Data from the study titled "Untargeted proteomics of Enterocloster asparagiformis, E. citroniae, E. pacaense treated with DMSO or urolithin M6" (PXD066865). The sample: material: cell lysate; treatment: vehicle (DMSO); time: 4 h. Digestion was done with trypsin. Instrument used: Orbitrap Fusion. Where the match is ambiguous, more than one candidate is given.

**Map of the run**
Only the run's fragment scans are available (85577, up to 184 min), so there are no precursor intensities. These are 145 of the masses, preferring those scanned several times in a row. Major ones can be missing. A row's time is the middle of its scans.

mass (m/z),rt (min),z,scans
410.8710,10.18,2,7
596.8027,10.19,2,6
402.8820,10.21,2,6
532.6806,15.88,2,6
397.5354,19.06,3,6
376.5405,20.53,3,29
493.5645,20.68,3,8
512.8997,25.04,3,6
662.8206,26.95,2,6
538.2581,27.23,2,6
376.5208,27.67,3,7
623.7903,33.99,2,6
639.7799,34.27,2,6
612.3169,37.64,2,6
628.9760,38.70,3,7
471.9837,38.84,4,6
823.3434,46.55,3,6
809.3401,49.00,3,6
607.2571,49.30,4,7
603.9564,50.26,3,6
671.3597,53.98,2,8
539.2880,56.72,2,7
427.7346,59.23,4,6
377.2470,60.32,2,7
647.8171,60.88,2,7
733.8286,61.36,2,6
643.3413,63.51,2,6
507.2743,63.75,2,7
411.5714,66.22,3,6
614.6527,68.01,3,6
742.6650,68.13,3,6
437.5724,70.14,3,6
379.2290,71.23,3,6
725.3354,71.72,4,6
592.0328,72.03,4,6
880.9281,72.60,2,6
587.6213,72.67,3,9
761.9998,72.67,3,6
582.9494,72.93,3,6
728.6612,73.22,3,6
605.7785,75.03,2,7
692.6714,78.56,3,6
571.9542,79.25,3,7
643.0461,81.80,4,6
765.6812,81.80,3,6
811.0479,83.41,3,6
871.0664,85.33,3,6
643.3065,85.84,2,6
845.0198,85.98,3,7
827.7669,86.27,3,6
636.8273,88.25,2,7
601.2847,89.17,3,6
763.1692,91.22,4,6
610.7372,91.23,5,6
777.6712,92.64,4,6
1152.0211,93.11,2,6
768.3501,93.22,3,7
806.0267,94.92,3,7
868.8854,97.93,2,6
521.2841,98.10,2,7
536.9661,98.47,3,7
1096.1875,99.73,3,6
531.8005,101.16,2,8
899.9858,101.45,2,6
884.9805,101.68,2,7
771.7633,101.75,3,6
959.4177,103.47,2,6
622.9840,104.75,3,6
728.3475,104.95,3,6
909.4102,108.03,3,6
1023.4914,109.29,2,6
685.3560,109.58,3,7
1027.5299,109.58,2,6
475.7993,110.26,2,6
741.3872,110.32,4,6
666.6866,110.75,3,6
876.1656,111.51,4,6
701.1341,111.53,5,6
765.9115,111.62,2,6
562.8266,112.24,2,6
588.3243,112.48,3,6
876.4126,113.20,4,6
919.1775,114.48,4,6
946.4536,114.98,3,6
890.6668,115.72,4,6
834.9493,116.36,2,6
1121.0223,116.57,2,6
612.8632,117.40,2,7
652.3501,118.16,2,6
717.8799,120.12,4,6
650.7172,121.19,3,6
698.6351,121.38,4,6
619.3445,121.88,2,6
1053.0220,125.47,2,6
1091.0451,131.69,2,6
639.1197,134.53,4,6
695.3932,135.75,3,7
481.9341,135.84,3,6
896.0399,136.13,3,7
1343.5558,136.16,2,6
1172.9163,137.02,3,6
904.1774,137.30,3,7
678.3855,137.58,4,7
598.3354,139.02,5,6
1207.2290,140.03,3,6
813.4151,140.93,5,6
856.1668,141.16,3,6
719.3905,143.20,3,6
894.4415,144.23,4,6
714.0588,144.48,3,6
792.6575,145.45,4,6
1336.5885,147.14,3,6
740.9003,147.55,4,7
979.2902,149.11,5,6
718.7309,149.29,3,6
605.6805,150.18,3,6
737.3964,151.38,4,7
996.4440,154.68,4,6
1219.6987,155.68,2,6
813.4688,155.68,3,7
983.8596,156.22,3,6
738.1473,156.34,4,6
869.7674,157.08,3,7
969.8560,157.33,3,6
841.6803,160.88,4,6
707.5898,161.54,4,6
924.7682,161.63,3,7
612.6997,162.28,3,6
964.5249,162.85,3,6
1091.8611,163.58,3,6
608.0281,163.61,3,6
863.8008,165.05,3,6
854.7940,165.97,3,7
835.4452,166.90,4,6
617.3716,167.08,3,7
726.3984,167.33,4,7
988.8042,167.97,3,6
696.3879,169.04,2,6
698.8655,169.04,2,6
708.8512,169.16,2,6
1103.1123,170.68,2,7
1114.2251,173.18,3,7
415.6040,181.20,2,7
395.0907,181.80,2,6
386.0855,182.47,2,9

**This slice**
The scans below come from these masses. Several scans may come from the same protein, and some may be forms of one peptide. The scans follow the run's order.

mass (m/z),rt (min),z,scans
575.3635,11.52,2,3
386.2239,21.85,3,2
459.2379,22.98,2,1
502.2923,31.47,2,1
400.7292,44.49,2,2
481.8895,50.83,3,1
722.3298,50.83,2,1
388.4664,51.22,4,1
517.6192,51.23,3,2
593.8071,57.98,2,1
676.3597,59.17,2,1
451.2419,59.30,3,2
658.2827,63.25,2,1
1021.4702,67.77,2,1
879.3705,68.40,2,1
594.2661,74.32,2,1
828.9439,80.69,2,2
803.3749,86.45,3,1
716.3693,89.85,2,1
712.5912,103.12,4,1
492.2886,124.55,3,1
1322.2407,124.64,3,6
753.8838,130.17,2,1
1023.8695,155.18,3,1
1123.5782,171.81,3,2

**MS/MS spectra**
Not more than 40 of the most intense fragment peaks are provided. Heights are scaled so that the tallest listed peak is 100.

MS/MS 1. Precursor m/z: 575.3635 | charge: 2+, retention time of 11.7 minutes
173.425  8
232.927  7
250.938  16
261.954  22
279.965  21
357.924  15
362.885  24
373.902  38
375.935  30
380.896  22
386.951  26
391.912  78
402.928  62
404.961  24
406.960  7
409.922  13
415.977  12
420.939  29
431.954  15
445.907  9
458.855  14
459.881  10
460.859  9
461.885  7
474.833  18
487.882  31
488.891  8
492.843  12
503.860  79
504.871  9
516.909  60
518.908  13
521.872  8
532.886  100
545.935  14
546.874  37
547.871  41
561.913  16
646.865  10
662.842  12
Candidates: no confident match

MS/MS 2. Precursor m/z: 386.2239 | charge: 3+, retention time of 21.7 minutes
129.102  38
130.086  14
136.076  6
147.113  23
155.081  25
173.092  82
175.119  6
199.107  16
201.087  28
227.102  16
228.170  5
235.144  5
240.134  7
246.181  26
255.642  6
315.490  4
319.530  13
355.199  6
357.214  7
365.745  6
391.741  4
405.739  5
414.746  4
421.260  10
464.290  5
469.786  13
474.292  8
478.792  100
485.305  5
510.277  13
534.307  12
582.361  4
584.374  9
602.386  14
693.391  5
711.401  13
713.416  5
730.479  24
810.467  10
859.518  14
Candidates:
#1 AEPEKKVEVK - 0.99
Source protein: 1,4-alpha-glucan branching enzyme GlgB (glgB, A0ABV1DDE4, Enterocloster hominis)
Ion assignments: 147.113: y1 +K; 246.181: y2 +V; 474.292: y4 +VE; 602.386: y5 +K; 730.479: y6 +K; 365.745: y6++; 859.518: y7 +E; 478.792: y8++ +P; 319.530: y8+++; 201.087: b2 +AE; 129.102: y1-H2O; 130.086: y1-NH3; 228.170: y2-H2O; 357.214: y3-H2O; 584.374: y5-H2O; 421.260: y7-H2O++; 469.786: y8-H2O++; 534.307: y9-H2O++; 173.092: a2; 199.107: internal-EP-CO; 227.102: internal-EP; 355.199: internal-PEK; 485.305: internal-EKKV; 582.361: internal-PEKKV; 711.401: internal-PEKKVE

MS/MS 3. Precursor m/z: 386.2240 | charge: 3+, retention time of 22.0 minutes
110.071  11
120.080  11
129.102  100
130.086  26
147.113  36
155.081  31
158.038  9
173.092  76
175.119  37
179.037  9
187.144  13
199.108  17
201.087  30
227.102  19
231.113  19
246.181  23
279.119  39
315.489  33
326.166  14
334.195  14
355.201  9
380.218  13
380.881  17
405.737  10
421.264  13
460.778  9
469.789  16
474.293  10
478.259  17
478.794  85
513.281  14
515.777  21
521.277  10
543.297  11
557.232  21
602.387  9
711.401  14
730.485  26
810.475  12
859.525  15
Same precursor as scan 2 and at about the same time. Recurring here: that scan's b2, y1, y2, y4, y5, y6, y7 and y8++.
Candidates:
#1 AEPEKKVEVK - 0.99
Source protein: 1,4-alpha-glucan branching enzyme GlgB (glgB, A0ABV1DDE4, Enterocloster hominis)
Ion assignments: 147.113: y1 +K; 246.181: y2 +V; 474.293: y4 +VE; 602.387: y5 +K; 730.485: y6 +K; 859.525: y7 +E; 478.794: y8++ +P; 201.087: b2 +AE; 129.102: y1-H2O; 130.086: y1-NH3; 421.264: y7-H2O++; 469.789: y8-H2O++; 173.092: a2; 380.218: parent-H2O+++; 199.108: internal-EP-CO; 227.102: internal-EP; 355.201: internal-PEK; 711.401: internal-PEKKVE

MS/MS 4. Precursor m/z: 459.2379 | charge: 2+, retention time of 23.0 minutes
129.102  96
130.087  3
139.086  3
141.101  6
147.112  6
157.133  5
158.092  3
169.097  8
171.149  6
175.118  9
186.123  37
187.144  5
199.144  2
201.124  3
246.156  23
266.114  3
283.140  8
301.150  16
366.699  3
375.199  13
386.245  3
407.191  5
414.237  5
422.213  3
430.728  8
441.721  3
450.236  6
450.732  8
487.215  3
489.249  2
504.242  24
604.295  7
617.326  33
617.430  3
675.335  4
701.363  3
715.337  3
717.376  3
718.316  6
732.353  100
Candidates:
#1 GKDLEEAR - 0.99
Source protein: Phosphoribosylamine--glycine ligase (purD, C0D491, [Clostridium] asparagiforme)
Ion assignments: 175.118: y1 +R; 246.156: y2 +A; 375.199: y3 +E; 504.242: y4 +E; 617.326: y5 +L; 732.353: y6 +D; 430.728: y7++ +K; 186.123: b2 +GK; 301.150: b3 +D; 414.237: b4 +L; 158.092: y1-NH3; 487.215: y4-NH3; 422.213: y7-NH3++; 169.097: b2-NH3; 283.140: b3-H2O; 450.236: parent-H2O++

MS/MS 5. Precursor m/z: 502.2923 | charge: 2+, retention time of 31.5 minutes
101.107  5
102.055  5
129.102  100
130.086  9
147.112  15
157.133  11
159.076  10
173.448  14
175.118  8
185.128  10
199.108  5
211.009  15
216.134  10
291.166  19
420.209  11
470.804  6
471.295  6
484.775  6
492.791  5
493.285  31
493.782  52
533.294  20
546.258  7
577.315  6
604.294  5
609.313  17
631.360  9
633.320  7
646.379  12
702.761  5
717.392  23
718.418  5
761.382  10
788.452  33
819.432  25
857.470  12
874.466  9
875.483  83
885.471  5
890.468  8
Candidates:
#1 KSAAILEGSK - 0.99
Source protein: Phosphoribosylamine--glycine ligase (purD, C0D491, [Clostridium] asparagiforme)
Ion assignments: 147.112: y1 +K; 291.166: y3 +GS; 420.209: y4 +E; 533.294: y5 +L; 646.379: y6 +I; 788.452: y8 +AA; 875.483: y9 +S; 216.134: b2 +KS; 471.295: b5 +AAI; 857.470: b9; 129.102: y1-H2O; 130.086: y1-NH3; 199.108: b2-NH3; 101.107: a1; 493.285: parent-H2O++; 493.782: parent-NH3++; 157.133: internal-AI-CO; 159.076: internal-SA; 185.128: internal-AI; 102.055: immonium E

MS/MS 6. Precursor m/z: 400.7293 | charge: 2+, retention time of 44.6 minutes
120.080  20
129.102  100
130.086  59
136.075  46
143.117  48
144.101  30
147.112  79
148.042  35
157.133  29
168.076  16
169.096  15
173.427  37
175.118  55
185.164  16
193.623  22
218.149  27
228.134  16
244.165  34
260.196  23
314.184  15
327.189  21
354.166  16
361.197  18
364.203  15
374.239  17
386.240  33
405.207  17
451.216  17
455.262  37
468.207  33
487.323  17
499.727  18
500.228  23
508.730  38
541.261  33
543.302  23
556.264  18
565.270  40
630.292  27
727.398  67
Candidates: no confident match

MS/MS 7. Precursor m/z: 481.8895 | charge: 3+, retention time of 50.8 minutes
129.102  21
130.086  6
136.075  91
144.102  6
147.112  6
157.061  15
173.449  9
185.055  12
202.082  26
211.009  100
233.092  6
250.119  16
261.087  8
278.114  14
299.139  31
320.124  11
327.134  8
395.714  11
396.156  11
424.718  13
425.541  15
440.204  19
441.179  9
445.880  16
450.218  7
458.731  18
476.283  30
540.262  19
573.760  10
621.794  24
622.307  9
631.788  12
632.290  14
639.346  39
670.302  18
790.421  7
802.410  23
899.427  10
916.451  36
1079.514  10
Candidates:
#1 SNYYNYYSNKK - 0.99
Source protein: Cytidylate kinase-like family protein (WMQ36_10610, A0ABV1D4T7, Enterocloster hominis)
Ion assignments: 147.112: y1 +K; 476.283: y4 +SNK; 639.346: y5 +Y; 802.410: y6 +Y; 916.451: y7 +N; 458.731: y7++; 1079.514: y8 +Y; 540.262: y8++; 621.794: y9++ +Y; 202.082: b2 +SN; 129.102: y1-H2O; 130.086: y1-NH3; 899.427: y7-NH3; 450.218: y7-NH3++; 670.302: y10-NH3++; 185.055: b2-NH3; 250.119: internal-NY-CO; 278.114: internal-NY; 299.139: internal-YY-CO; 327.134: internal-YY; 441.179: internal-NYY; 136.075: immonium Y

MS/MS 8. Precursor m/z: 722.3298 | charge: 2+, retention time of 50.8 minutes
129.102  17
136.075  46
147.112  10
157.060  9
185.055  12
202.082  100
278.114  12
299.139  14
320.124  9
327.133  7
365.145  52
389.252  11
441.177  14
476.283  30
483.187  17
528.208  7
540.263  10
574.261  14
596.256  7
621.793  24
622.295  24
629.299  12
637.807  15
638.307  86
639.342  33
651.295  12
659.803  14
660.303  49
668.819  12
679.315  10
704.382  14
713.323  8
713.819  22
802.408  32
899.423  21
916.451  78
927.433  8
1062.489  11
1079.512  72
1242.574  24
The same neutral mass as scan 7, at another charge and at about the same time. Recurring here: scan 7's y1, y4, y5, y6, y7, y8, y8++ and y9++.
Candidates:
#1 SNYYNYYSNKK - 0.99
Source protein: Cytidylate kinase-like family protein (WMQ36_10610, A0ABV1D4T7, Enterocloster hominis)
Ion assignments: 147.112: y1 +K; 389.252: y3 +NK; 476.283: y4 +S; 639.342: y5 +Y; 802.408: y6 +Y; 916.451: y7 +N; 1079.512: y8 +Y; 540.263: y8++; 1242.574: y9 +Y; 621.793: y9++; 202.082: b2 +SN; 365.145: b3 +Y; 528.208: b4 +Y; 129.102: y1-H2O; 899.423: y7-NH3; 1062.489: y8-NH3; 185.055: b2-NH3; 713.323: parent-H2O++; 713.819: parent-NH3++; 278.114: internal-NY; 299.139: internal-YY-CO; 327.133: internal-YY; 441.177: internal-NYY; 136.075: immonium Y; 622.295: y9++ isotope

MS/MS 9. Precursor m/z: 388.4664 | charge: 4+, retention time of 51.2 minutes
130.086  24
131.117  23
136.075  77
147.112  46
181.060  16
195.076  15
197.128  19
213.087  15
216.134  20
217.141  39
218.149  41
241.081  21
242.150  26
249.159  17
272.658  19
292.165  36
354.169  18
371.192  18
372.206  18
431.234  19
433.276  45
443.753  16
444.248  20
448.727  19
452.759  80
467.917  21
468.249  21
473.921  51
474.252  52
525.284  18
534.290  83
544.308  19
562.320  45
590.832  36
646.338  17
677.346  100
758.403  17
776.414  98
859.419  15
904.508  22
Candidates:
#1 LQELYKVDESKAK - 0.99
Source protein: Cytidylate kinase-like family protein (WMQ36_10610, A0ABV1D4T7, Enterocloster hominis)
Ion assignments: 147.112: y1 +K; 218.149: y2 +A; 433.276: y4 +SK; 217.141: y4++; 562.320: y5 +E; 677.346: y6 +D; 776.414: y7 +V; 904.508: y8 +K; 452.759: y8++; 534.290: y9++ +Y; 590.832: y10++ +L; 242.150: b2 +LQ; 371.192: b3 +E; 130.086: y1-NH3; 544.308: y5-H2O; 272.658: y5-H2O++; 443.753: y8-H2O++; 444.248: y8-NH3++; 525.284: y9-H2O++; 354.169: b3-NH3; 758.403: b6-NH3; 216.134: internal-SK; 292.165: internal-YK; 136.075: immonium Y

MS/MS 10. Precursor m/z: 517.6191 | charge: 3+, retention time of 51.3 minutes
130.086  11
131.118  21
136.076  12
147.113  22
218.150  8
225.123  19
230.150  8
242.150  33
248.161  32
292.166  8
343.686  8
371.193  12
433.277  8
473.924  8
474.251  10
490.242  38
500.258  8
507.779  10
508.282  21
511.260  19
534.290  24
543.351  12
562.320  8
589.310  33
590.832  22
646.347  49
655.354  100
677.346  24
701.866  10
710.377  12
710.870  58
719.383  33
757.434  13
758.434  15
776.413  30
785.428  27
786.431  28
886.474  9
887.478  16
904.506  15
The same neutral mass as scan 9, in a different charge state and at about the same time. Recurring here: scan 9's y2, y4, y5, y6, y7, y8, y9++ and y10++.
Candidates:
#1 LQELYKVDESKAK - 0.99
Source protein: Cytidylate kinase-like family protein (WMQ36_10610, A0ABV1D4T7, Enterocloster hominis)
Ion assignments: 147.113: y1 +K; 218.150: y2 +A; 433.277: y4 +SK; 562.320: y5 +E; 677.346: y6 +D; 776.413: y7 +V; 904.506: y8 +K; 534.290: y9++ +Y; 590.832: y10++ +L; 655.354: y11++ +E; 719.383: y12++ +Q; 242.150: b2 +LQ; 371.193: b3 +E; 130.086: y1-NH3; 887.478: y8-NH3; 646.347: y11-H2O++; 710.377: y12-H2O++; 710.870: y12-NH3++; 225.123: b2-NH3; 292.166: internal-YK; 136.076: immonium Y

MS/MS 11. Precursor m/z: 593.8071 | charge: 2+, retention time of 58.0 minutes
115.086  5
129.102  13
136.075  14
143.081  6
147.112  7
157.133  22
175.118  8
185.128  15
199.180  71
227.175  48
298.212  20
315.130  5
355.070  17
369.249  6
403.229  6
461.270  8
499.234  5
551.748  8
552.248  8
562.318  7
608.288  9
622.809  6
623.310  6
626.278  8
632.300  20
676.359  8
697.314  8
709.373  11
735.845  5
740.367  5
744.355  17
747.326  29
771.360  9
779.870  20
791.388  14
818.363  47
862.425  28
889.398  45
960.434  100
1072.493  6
Candidates:
#1 LLAAADNDVER - 0.99
Source protein: ATP-dependent Clp protease ATP-binding subunit ClpX (ABID13_002302, A0ABV2FXA6, Enterocloster citroniae)
Ion assignments: 175.118: y1 +R; 403.229: y3 +VE; 632.300: y5 +ND; 747.326: y6 +D; 818.363: y7 +A; 889.398: y8 +A; 960.434: y9 +A; 227.175: b2 +LL; 298.212: b3 +A; 369.249: b4 +A; 199.180: a2; 115.086: internal-AA-CO; 143.081: internal-AA; 157.133: internal-LA-CO; 185.128: internal-LA

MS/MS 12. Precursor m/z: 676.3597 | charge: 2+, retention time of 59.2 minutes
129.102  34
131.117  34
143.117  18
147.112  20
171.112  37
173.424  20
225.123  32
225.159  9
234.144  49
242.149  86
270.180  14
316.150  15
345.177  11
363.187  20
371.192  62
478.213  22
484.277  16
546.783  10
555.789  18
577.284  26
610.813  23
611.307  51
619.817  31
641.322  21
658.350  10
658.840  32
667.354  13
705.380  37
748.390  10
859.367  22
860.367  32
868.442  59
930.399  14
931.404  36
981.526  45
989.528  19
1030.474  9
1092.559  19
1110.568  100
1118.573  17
Relative to scan 10, the neutral mass is about 199.13 Da lighter. The peaks in common include that scan's b2, b3 and y1. Moved by the same mass: that scan's y4 to 234.144 (y2 here), y5 to 363.187 (y3 here), y6 to 478.213 (y4 here), y7 to 577.284 (y5 here), y8 to 705.380 (y6 here).
Candidates:
#1 LQELYKVDESK - 0.99
Source protein: Cytidylate kinase-like family protein (WMQ36_10610, A0ABV1D4T7, Enterocloster hominis)
Ion assignments: 147.112: y1 +K; 234.144: y2 +S; 363.187: y3 +E; 478.213: y4 +D; 577.284: y5 +V; 705.380: y6 +K; 868.442: y7 +Y; 981.526: y8 +L; 1110.568: y9 +E; 555.789: y9++; 619.817: y10++ +Q; 242.149: b2 +LQ; 371.192: b3 +E; 484.277: b4 +L; 989.528: b8; 1118.573: b9 +E; 129.102: y1-H2O; 345.177: y3-H2O; 1092.559: y9-H2O; 546.783: y9-H2O++; 610.813: y10-H2O++; 611.307: y10-NH3++; 225.123: b2-NH3; 667.354: parent-H2O++

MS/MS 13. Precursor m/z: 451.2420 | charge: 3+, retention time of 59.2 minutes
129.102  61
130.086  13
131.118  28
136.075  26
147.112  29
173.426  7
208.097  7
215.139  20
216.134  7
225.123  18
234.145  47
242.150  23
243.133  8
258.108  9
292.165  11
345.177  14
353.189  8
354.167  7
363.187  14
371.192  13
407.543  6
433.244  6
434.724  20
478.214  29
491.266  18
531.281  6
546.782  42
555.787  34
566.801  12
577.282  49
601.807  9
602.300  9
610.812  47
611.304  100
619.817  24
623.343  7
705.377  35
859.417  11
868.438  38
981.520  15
The same neutral mass as scan 12, at another charge and at about the same time. Recurring here: scan 12's y3, y4, y5, y6, y7, y8, y9++ and y10++.
Candidates:
#1 LQELYKVDESK - 0.99
Source protein: Cytidylate kinase-like family protein (WMQ36_10610, A0ABV1D4T7, Enterocloster hominis)
Ion assignments: 147.112: y1 +K; 234.145: y2 +S; 363.187: y3 +E; 478.214: y4 +D; 577.282: y5 +V; 705.377: y6 +K; 353.189: y6++; 868.438: y7 +Y; 434.724: y7++; 981.520: y8 +L; 491.266: y8++; 555.787: y9++ +E; 619.817: y10++ +Q; 242.150: b2 +LQ; 371.192: b3 +E; 129.102: y1-H2O; 130.086: y1-NH3; 216.134: y2-H2O; 345.177: y3-H2O; 546.782: y9-H2O++; 610.812: y10-H2O++; 611.304: y10-NH3++; 225.123: b2-NH3; 354.167: b3-NH3; 215.139: internal-EL-CO; 243.133: internal-EL; 258.108: internal-QE; 292.165: internal-YK; 136.075: immonium Y

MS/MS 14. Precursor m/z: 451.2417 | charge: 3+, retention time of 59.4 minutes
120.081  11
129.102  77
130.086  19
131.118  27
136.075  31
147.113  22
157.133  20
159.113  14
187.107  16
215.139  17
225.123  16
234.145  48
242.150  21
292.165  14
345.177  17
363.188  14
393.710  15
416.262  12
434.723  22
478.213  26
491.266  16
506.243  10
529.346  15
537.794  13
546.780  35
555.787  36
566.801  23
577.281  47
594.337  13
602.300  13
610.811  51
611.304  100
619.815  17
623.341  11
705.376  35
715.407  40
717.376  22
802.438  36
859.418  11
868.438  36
The same precursor as scan 13 and at about the same time. Shared peaks include scan 13's y4, y5, y6, y7, y7++, y8++, y9++ and y10++.
Candidates:
#1 LQELYKVDESK - 0.99
Source protein: Cytidylate kinase-like family protein (WMQ36_10610, A0ABV1D4T7, Enterocloster hominis)
Ion assignments: 147.113: y1 +K; 234.145: y2 +S; 363.188: y3 +E; 478.213: y4 +D; 577.281: y5 +V; 705.376: y6 +K; 868.438: y7 +Y; 434.723: y7++; 491.266: y8++ +L; 555.787: y9++ +E; 619.815: y10++ +Q; 242.150: b2 +LQ; 129.102: y1-H2O; 130.086: y1-NH3; 345.177: y3-H2O; 546.780: y9-H2O++; 610.811: y10-H2O++; 611.304: y10-NH3++; 225.123: b2-NH3; 292.165: internal-YK; 136.075: immonium Y

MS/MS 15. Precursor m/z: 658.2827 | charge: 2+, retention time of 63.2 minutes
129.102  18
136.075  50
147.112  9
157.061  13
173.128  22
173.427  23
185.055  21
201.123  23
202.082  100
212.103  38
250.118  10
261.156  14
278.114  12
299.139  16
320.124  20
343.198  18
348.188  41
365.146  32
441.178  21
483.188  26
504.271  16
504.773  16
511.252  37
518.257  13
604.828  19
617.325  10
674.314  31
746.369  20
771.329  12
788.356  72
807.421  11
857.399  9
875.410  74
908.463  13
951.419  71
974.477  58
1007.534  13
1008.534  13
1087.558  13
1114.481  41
Relative to scan 8, the neutral mass is about 128.09 Da lighter. The peaks in common include scan 8's b2, b3 and y1. Moved by the same mass: scan 8's y3 to 261.156 (y2 here), y4 to 348.188 (y3 here), y5 to 511.252 (y4 here), y6 to 674.314 (y5 here), y7 to 788.356 (y6 here).
Candidates:
#1 SNYYNYYSNK - 0.99
Source protein: Cytidylate kinase-like family protein (WMQ36_10610, A0ABV1D4T7, Enterocloster hominis)
Ion assignments: 147.112: y1 +K; 261.156: y2 +N; 348.188: y3 +S; 511.252: y4 +Y; 674.314: y5 +Y; 788.356: y6 +N; 951.419: y7 +Y; 1114.481: y8 +Y; 202.082: b2 +SN; 365.146: b3 +Y; 129.102: y1-H2O; 771.329: y6-NH3; 185.055: b2-NH3; 250.118: internal-NY-CO; 278.114: internal-NY; 441.178: internal-NYY; 136.075: immonium Y

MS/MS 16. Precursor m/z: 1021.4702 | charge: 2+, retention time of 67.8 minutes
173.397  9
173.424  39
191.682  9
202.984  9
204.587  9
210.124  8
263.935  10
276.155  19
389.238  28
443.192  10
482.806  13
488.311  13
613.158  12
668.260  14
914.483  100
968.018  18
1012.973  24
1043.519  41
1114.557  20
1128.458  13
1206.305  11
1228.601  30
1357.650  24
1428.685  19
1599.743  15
Candidates:
#1 AGQGEGNAENAEPDDVVIEK - 0.99
Source protein: ATP-dependent Clp protease ATP-binding subunit ClpX (ABID13_002302, A0ABV2FXA6, Enterocloster citroniae)
Ion assignments: 276.155: y2 +EK; 389.238: y3 +I; 488.311: y4 +V; 914.483: y8; 1043.519: y9 +E; 1114.557: y10 +A; 1228.601: y11 +N; 1357.650: y12 +E; 1428.685: y13 +A; 1599.743: y15 +GN; 443.192: b5; 1128.458: b12; 668.260: b8-NH3; 1012.973: parent-NH3++

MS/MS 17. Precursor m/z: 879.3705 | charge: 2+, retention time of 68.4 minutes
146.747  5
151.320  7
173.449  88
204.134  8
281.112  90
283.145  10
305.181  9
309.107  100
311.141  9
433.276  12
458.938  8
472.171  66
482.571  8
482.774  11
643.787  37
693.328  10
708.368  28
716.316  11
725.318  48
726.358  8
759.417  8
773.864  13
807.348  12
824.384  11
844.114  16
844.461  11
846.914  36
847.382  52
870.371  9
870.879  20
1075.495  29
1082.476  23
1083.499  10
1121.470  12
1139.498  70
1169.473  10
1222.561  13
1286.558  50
Candidates: unassigned

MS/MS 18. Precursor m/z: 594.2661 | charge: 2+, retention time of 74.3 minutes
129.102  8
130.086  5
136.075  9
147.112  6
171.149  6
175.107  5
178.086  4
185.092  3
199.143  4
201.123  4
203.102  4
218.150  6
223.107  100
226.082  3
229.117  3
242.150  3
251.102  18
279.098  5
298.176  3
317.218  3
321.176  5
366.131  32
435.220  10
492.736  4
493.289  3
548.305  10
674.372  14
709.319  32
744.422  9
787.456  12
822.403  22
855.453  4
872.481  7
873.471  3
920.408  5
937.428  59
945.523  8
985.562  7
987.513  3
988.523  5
Candidates:
#1 SYDLC[+58.0055]INSSK - 0.90
Source protein: Cytidylate kinase-like family protein (WMQ36_10610, A0ABV1D4T7, Enterocloster hominis)
Ion assignments: 147.112: y1 +K; 321.176: y3 +SS; 435.220: y4 +N; 548.305: y5 +I; 709.319: y6 +C[+58.0055]; 822.403: y7 +L; 937.428: y8 +D; 251.102: b2 +SY; 366.131: b3 +D; 129.102: y1-H2O; 130.086: y1-NH3; 920.408: y8-NH3; 223.107: a2; 201.123: internal-DL-CO; 229.117: internal-DL; 279.098: internal-YD; 136.075: immonium Y

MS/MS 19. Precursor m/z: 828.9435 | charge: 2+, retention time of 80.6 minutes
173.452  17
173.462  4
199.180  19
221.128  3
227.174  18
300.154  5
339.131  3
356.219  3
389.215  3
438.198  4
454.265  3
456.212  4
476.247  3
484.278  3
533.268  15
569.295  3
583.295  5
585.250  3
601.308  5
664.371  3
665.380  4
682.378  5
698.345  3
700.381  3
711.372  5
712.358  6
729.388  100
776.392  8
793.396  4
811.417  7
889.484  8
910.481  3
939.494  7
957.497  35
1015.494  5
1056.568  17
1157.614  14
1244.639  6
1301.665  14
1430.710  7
Candidates:
#1 LLEGSTVEVPVGSNQK - 0.99
Source protein: ATP-dependent Clp protease ATP-binding subunit ClpX (ABID13_002302, A0ABV2FXA6, Enterocloster citroniae)
Ion assignments: 389.215: y3 +NQK; 476.247: y4 +S; 533.268: y5 +G; 729.388: y7 +PV; 957.497: y9 +EV; 1056.568: y10 +V; 1157.614: y11 +T; 1244.639: y12 +S; 1301.665: y13 +G; 1430.710: y14 +E; 227.174: b2 +LL; 356.219: b3 +E; 601.308: b6 +GST; 700.381: b7 +V; 711.372: y7-H2O; 712.358: y7-NH3; 939.494: y9-H2O; 682.378: b7-H2O; 811.417: b8-H2O; 910.481: b9-H2O; 199.180: a2; 300.154: internal-LEG

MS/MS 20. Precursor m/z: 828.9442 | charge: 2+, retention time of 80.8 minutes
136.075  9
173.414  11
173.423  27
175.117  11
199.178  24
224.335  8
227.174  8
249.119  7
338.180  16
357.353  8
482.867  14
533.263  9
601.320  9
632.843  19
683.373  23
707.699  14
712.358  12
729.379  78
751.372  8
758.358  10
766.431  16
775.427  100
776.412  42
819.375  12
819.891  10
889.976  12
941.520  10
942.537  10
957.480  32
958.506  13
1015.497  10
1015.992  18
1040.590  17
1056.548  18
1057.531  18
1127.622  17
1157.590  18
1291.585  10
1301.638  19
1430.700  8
Same precursor as scan 19 and at about the same time. Shared peaks include scan 19's b6, y5, y7, y9, y10, y11, y13 and y14.
Candidates:
#1 LLEGSTVEVPVGSNQK - 0.90
Source protein: ATP-dependent Clp protease ATP-binding subunit ClpX (ABID13_002302, A0ABV2FXA6, Enterocloster citroniae)
Ion assignments: 533.263: y5; 729.379: y7 +PV; 957.480: y9 +EV; 1056.548: y10 +V; 1157.590: y11 +T; 1301.638: y13 +GS; 1430.700: y14 +E; 227.174: b2 +LL; 601.320: b6; 712.358: y7-NH3; 199.178: a2

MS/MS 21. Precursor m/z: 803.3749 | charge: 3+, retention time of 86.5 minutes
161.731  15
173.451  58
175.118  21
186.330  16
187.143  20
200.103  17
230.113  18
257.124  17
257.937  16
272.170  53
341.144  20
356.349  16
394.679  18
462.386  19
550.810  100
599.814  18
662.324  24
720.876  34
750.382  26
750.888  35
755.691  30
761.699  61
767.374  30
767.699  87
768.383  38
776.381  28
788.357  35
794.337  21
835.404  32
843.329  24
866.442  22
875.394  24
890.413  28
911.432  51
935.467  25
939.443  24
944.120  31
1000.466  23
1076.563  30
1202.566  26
Candidates: not identified

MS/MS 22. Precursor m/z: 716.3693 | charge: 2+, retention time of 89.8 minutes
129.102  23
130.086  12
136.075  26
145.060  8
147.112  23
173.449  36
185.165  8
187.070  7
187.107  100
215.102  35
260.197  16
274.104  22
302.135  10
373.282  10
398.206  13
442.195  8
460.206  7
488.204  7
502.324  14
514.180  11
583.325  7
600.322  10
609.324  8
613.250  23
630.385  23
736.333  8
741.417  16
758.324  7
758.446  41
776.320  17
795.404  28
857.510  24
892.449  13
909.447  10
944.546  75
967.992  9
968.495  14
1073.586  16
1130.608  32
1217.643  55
Candidates:
#1 DVSGESVQQELLK - 0.99
Source protein: ATP-dependent Clp protease ATP-binding subunit ClpX (ABID13_002302, A0ABV2FXA6, Enterocloster citroniae)
Ion assignments: 147.112: y1 +K; 260.197: y2 +L; 373.282: y3 +L; 502.324: y4 +E; 630.385: y5 +Q; 758.446: y6 +Q; 857.510: y7 +V; 944.546: y8 +S; 1073.586: y9 +E; 1130.608: y10 +G; 1217.643: y11 +S; 609.324: y11++; 215.102: b2 +DV; 302.135: b3 +S; 488.204: b5 +GE; 129.102: y1-H2O; 130.086: y1-NH3; 741.417: y6-NH3; 600.322: y11-H2O++; 187.107: a2; 460.206: a5; 145.060: internal-SG; 187.070: internal-GE; 274.104: internal-SGE

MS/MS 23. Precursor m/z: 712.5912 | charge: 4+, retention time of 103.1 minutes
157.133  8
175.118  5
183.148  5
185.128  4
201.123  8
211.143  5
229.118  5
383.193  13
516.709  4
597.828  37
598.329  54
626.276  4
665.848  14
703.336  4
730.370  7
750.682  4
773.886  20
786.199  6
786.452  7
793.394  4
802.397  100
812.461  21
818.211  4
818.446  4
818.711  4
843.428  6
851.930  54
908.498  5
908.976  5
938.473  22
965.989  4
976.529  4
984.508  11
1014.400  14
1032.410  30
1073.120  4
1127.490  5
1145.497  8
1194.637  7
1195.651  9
Candidates:
#1 EAAKDESGEDIVGSEFYNYREIAVR - 0.90
Source protein: 1,4-alpha-glucan branching enzyme GlgB (glgB, A0ABV1DDE4, Enterocloster hominis)
Ion assignments: 175.118: y1 +R; 665.848: y10++; 730.370: y11++ +E; 773.886: y12++ +S; 802.397: y13++ +G; 851.930: y14++ +V; 965.989: y16++ +DI; 1032.410: b10; 516.709: b10++; 1145.497: b11 +I; 793.394: y13-H2O++; 383.193: b4-NH3; 626.276: b6-H2O; 1014.400: b10-H2O; 1127.490: b11-H2O; 157.133: internal-IA-CO; 185.128: internal-IA; 201.123: internal-DI-CO; 229.118: internal-DI

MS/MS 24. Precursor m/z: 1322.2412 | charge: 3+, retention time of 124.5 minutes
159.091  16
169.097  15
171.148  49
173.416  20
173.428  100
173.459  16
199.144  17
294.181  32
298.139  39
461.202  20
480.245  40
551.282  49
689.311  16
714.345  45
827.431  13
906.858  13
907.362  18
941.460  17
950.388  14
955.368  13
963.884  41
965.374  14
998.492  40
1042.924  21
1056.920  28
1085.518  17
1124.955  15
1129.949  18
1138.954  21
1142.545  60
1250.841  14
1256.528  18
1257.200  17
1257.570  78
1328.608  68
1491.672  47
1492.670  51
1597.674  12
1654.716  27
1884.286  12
Candidates: unknown

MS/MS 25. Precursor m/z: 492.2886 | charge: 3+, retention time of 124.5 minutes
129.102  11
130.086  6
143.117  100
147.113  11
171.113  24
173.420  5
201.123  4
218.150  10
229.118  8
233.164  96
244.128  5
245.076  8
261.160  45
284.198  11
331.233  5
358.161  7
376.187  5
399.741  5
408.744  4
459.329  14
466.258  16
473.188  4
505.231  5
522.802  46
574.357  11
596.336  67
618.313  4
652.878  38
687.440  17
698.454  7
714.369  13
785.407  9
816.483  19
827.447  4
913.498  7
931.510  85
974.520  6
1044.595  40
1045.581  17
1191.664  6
Candidates:
#1 GIIFIDEIDKIAK - 0.99
Source protein: ATP-dependent Clp protease ATP-binding subunit ClpX (ABID13_002302, A0ABV2FXA6, Enterocloster citroniae)
Ion assignments: 147.113: y1 +K; 218.150: y2 +A; 331.233: y3 +I; 459.329: y4 +K; 574.357: y5 +D; 687.440: y6 +I; 816.483: y7 +E; 408.744: y7++; 931.510: y8 +D; 466.258: y8++; 1044.595: y9 +I; 522.802: y9++; 1191.664: y10 +F; 596.336: y10++; 652.878: y11++ +I; 171.113: b2 +GI; 284.198: b3 +I; 129.102: y1-H2O; 130.086: y1-NH3; 201.123: y2-NH3; 399.741: y7-H2O++; 913.498: y8-H2O; 143.117: a2; 229.118: internal-ID; 233.164: internal-IF-CO; 244.128: internal-DK; 245.076: internal-DE; 261.160: internal-IF; 358.161: internal-IDE; 376.187: internal-FID; 473.188: internal-DEID; 505.231: internal-FIDE

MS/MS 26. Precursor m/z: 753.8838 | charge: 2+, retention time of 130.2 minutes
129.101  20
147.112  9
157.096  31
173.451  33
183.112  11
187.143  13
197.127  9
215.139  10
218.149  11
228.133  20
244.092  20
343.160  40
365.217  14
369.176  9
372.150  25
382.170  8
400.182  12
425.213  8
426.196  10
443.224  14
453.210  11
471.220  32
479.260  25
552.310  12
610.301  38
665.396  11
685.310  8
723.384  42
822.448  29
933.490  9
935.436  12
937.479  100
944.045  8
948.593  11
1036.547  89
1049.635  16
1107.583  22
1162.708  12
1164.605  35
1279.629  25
Candidates:
#1 VGADGAVDVIMNFAK - 0.99
Source protein: Cytidylate kinase-like family protein (WMQ36_10610, A0ABV1D4T7, Enterocloster hominis)
Ion assignments: 147.112: y1 +K; 218.149: y2 +A; 365.217: y3 +F; 479.260: y4 +N; 610.301: y5 +M; 723.384: y6 +I; 822.448: y7 +V; 937.479: y8 +D; 1036.547: y9 +V; 1107.583: y10 +A; 1164.605: y11 +G; 1279.629: y12 +D; 157.096: b2 +VG; 228.133: b3 +A; 343.160: b4 +D; 400.182: b5 +G; 471.220: b6 +A; 685.310: b8 +VD; 382.170: b5-H2O; 453.210: b6-H2O; 129.101: a2; 443.224: a6; 244.092: internal-GAD

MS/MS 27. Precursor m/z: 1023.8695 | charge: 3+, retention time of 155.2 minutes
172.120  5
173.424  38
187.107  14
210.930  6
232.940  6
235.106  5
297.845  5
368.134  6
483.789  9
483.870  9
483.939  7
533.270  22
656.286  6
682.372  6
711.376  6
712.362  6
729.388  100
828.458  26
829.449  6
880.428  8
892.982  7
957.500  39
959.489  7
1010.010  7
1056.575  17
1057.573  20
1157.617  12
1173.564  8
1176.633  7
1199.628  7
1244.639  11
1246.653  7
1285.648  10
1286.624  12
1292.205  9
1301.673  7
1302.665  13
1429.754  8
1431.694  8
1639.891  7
Against scan 20, this peptide measures about 1412.71 Da heavier. Shared peaks include that scan's y5, y7 and y9. Shifted by that mass: scan 20's b2 to 1639.891 (b15 here).
Candidates:
#1 DVSGESVQQELLKLLEGSTVEVPVGSNQK - 0.90
Source protein: ATP-dependent Clp protease ATP-binding subunit ClpX (ABID13_002302, A0ABV2FXA6, Enterocloster citroniae)
Ion assignments: 533.270: y5; 729.388: y7 +PV; 828.458: y8 +V; 957.500: y9 +E; 1056.575: y10 +V; 1157.617: y11 +T; 1244.639: y12 +S; 1301.673: y13 +G; 892.982: y17++; 1639.891: b15; 711.376: y7-H2O; 712.362: y7-NH3; 656.286: b7-H2O; 187.107: a2; 1057.573: y10 isotope

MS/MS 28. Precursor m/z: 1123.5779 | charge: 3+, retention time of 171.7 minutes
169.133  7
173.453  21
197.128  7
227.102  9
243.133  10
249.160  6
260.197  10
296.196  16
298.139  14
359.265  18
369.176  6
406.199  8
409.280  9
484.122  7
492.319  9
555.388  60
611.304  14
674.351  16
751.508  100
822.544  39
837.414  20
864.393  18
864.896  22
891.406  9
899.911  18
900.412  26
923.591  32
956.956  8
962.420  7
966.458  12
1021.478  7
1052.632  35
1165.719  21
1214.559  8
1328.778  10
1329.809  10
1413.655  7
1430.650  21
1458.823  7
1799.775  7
Candidates:
#1 YGIPTAAYETFDTPEAALEYLETAPVPVVLK - 0.90
Source protein: Phosphoribosylamine--glycine ligase (purD, C0D491, [Clostridium] asparagiforme)
Ion assignments: 260.197: y2 +LK; 359.265: y3 +V; 555.388: y5 +PV; 751.508: y7 +PV; 822.544: y8 +A; 923.591: y9 +T; 1052.632: y10 +E; 1165.719: y11 +L; 1328.778: y12 +Y; 674.351: b7; 837.414: b8 +Y; 966.458: b9 +E; 1430.650: b13; 169.133: internal-PV-CO; 197.128: internal-PV; 227.102: internal-PE; 243.133: internal-LE; 296.196: internal-VPV; 298.139: internal-PEA; 369.176: internal-PEAA; 406.199: internal-LEY; 409.280: internal-PVVL; 492.319: internal-PVPVV; 611.304: internal-PEAALE

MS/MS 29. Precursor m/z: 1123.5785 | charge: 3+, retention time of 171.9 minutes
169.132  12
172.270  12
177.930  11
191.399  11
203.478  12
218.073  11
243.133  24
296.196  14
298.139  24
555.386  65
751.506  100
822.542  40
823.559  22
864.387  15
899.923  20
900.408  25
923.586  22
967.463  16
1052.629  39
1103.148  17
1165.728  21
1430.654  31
The same precursor as scan 28 and at about the same time. The peaks in common include scan 28's b13, y5, y7, y8, y9, y10 and y11.
Candidates:
#1 YGIPTAAYETFDTPEAALEYLETAPVPVVLK - 0.60
#2 something unlisted - 0.40
Source protein: Phosphoribosylamine--glycine ligase (purD, C0D491, [Clostridium] asparagiforme), if the peptide is right
Ion assignments: 555.386: y5; 751.506: y7 +PV; 822.542: y8 +A; 923.586: y9 +T; 1052.629: y10 +E; 1165.728: y11 +L; 1430.654: b13; 243.133: internal-LE; 296.196: internal-VPV; 298.139: internal-PEA

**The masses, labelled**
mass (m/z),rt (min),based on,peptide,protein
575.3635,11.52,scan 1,no label,-
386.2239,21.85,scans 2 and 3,AEPEKKVEVK,glgB
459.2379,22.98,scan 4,GKDLEEAR,purD
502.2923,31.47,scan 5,KSAAILEGSK,purD
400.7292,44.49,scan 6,no label,-
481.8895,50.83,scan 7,SNYYNYYSNKK,Cytidylate kinase-like family protein (A0ABV1D4T7)
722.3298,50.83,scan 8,SNYYNYYSNKK,Cytidylate kinase-like family protein (A0ABV1D4T7)
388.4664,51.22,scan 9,LQELYKVDESKAK,Cytidylate kinase-like family protein (A0ABV1D4T7)
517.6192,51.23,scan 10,LQELYKVDESKAK,Cytidylate kinase-like family protein (A0ABV1D4T7)
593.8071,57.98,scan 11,LLAAADNDVER,ATP-dependent Clp protease ATP-binding subunit ClpX (A0ABV2FXA6)
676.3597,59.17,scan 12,LQELYKVDESK,Cytidylate kinase-like family protein (A0ABV1D4T7)
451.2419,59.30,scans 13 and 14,LQELYKVDESK,Cytidylate kinase-like family protein (A0ABV1D4T7)
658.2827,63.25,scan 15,SNYYNYYSNK,Cytidylate kinase-like family protein (A0ABV1D4T7)
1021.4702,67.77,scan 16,AGQGEGNAENAEPDDVVIEK,ATP-dependent Clp protease ATP-binding subunit ClpX (A0ABV2FXA6)
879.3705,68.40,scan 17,no label,-
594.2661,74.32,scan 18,SYDLC[+58.0055]INSSK,Cytidylate kinase-like family protein (A0ABV1D4T7)
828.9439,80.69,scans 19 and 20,LLEGSTVEVPVGSNQK,ATP-dependent Clp protease ATP-binding subunit ClpX (A0ABV2FXA6)
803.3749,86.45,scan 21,no label,-
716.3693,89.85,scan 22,DVSGESVQQELLK,ATP-dependent Clp protease ATP-binding subunit ClpX (A0ABV2FXA6)
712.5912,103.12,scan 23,EAAKDESGEDIVGSEFYNYREIAVR,glgB
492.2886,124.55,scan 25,GIIFIDEIDKIAK,ATP-dependent Clp protease ATP-binding subunit ClpX (A0ABV2FXA6)
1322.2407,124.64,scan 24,no label,-
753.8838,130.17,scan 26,VGADGAVDVIMNFAK,Cytidylate kinase-like family protein (A0ABV1D4T7)
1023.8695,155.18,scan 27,DVSGESVQQELLKLLEGSTVEVPVGSNQK,ATP-dependent Clp protease ATP-binding subunit ClpX (A0ABV2FXA6)
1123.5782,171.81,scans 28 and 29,YGIPTAAYETFDTPEAALEYLETAPVPVVLK,purD

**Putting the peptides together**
- Scans 2, 3 and 23: 2 peptides of 1,4-alpha-glucan branching enzyme GlgB (glgB, A0ABV1DDE4, Enterocloster hominis). These scans cover residues 266-290 and 822-831 of its 1101 residues.
- Scans 4, 5 and 28: 3 peptides of Phosphoribosylamine--glycine ligase (purD, C0D491, [Clostridium] asparagiforme). These scans cover residues 94-103, 113-143 and 389-396 of its 426 residues. Scan 29 may belong here too.
- Scans 7, 8, 9, 10, 12, 13, 14, 15, 18 and 26: 6 peptides of Cytidylate kinase-like family protein (WMQ36_10610, A0ABV1D4T7, Enterocloster hominis). These scans cover residues 140-152, 163-173 and 179-203 of its 212 residues.
- Scans 11, 16, 19, 20, 22, 25 and 27: 6 peptides of ATP-dependent Clp protease ATP-binding subunit ClpX (ABID13_002302, A0ABV2FXA6, Enterocloster citroniae). These scans cover residues 158-177, 230-240, 244-256 and 264-292 of its 476 residues.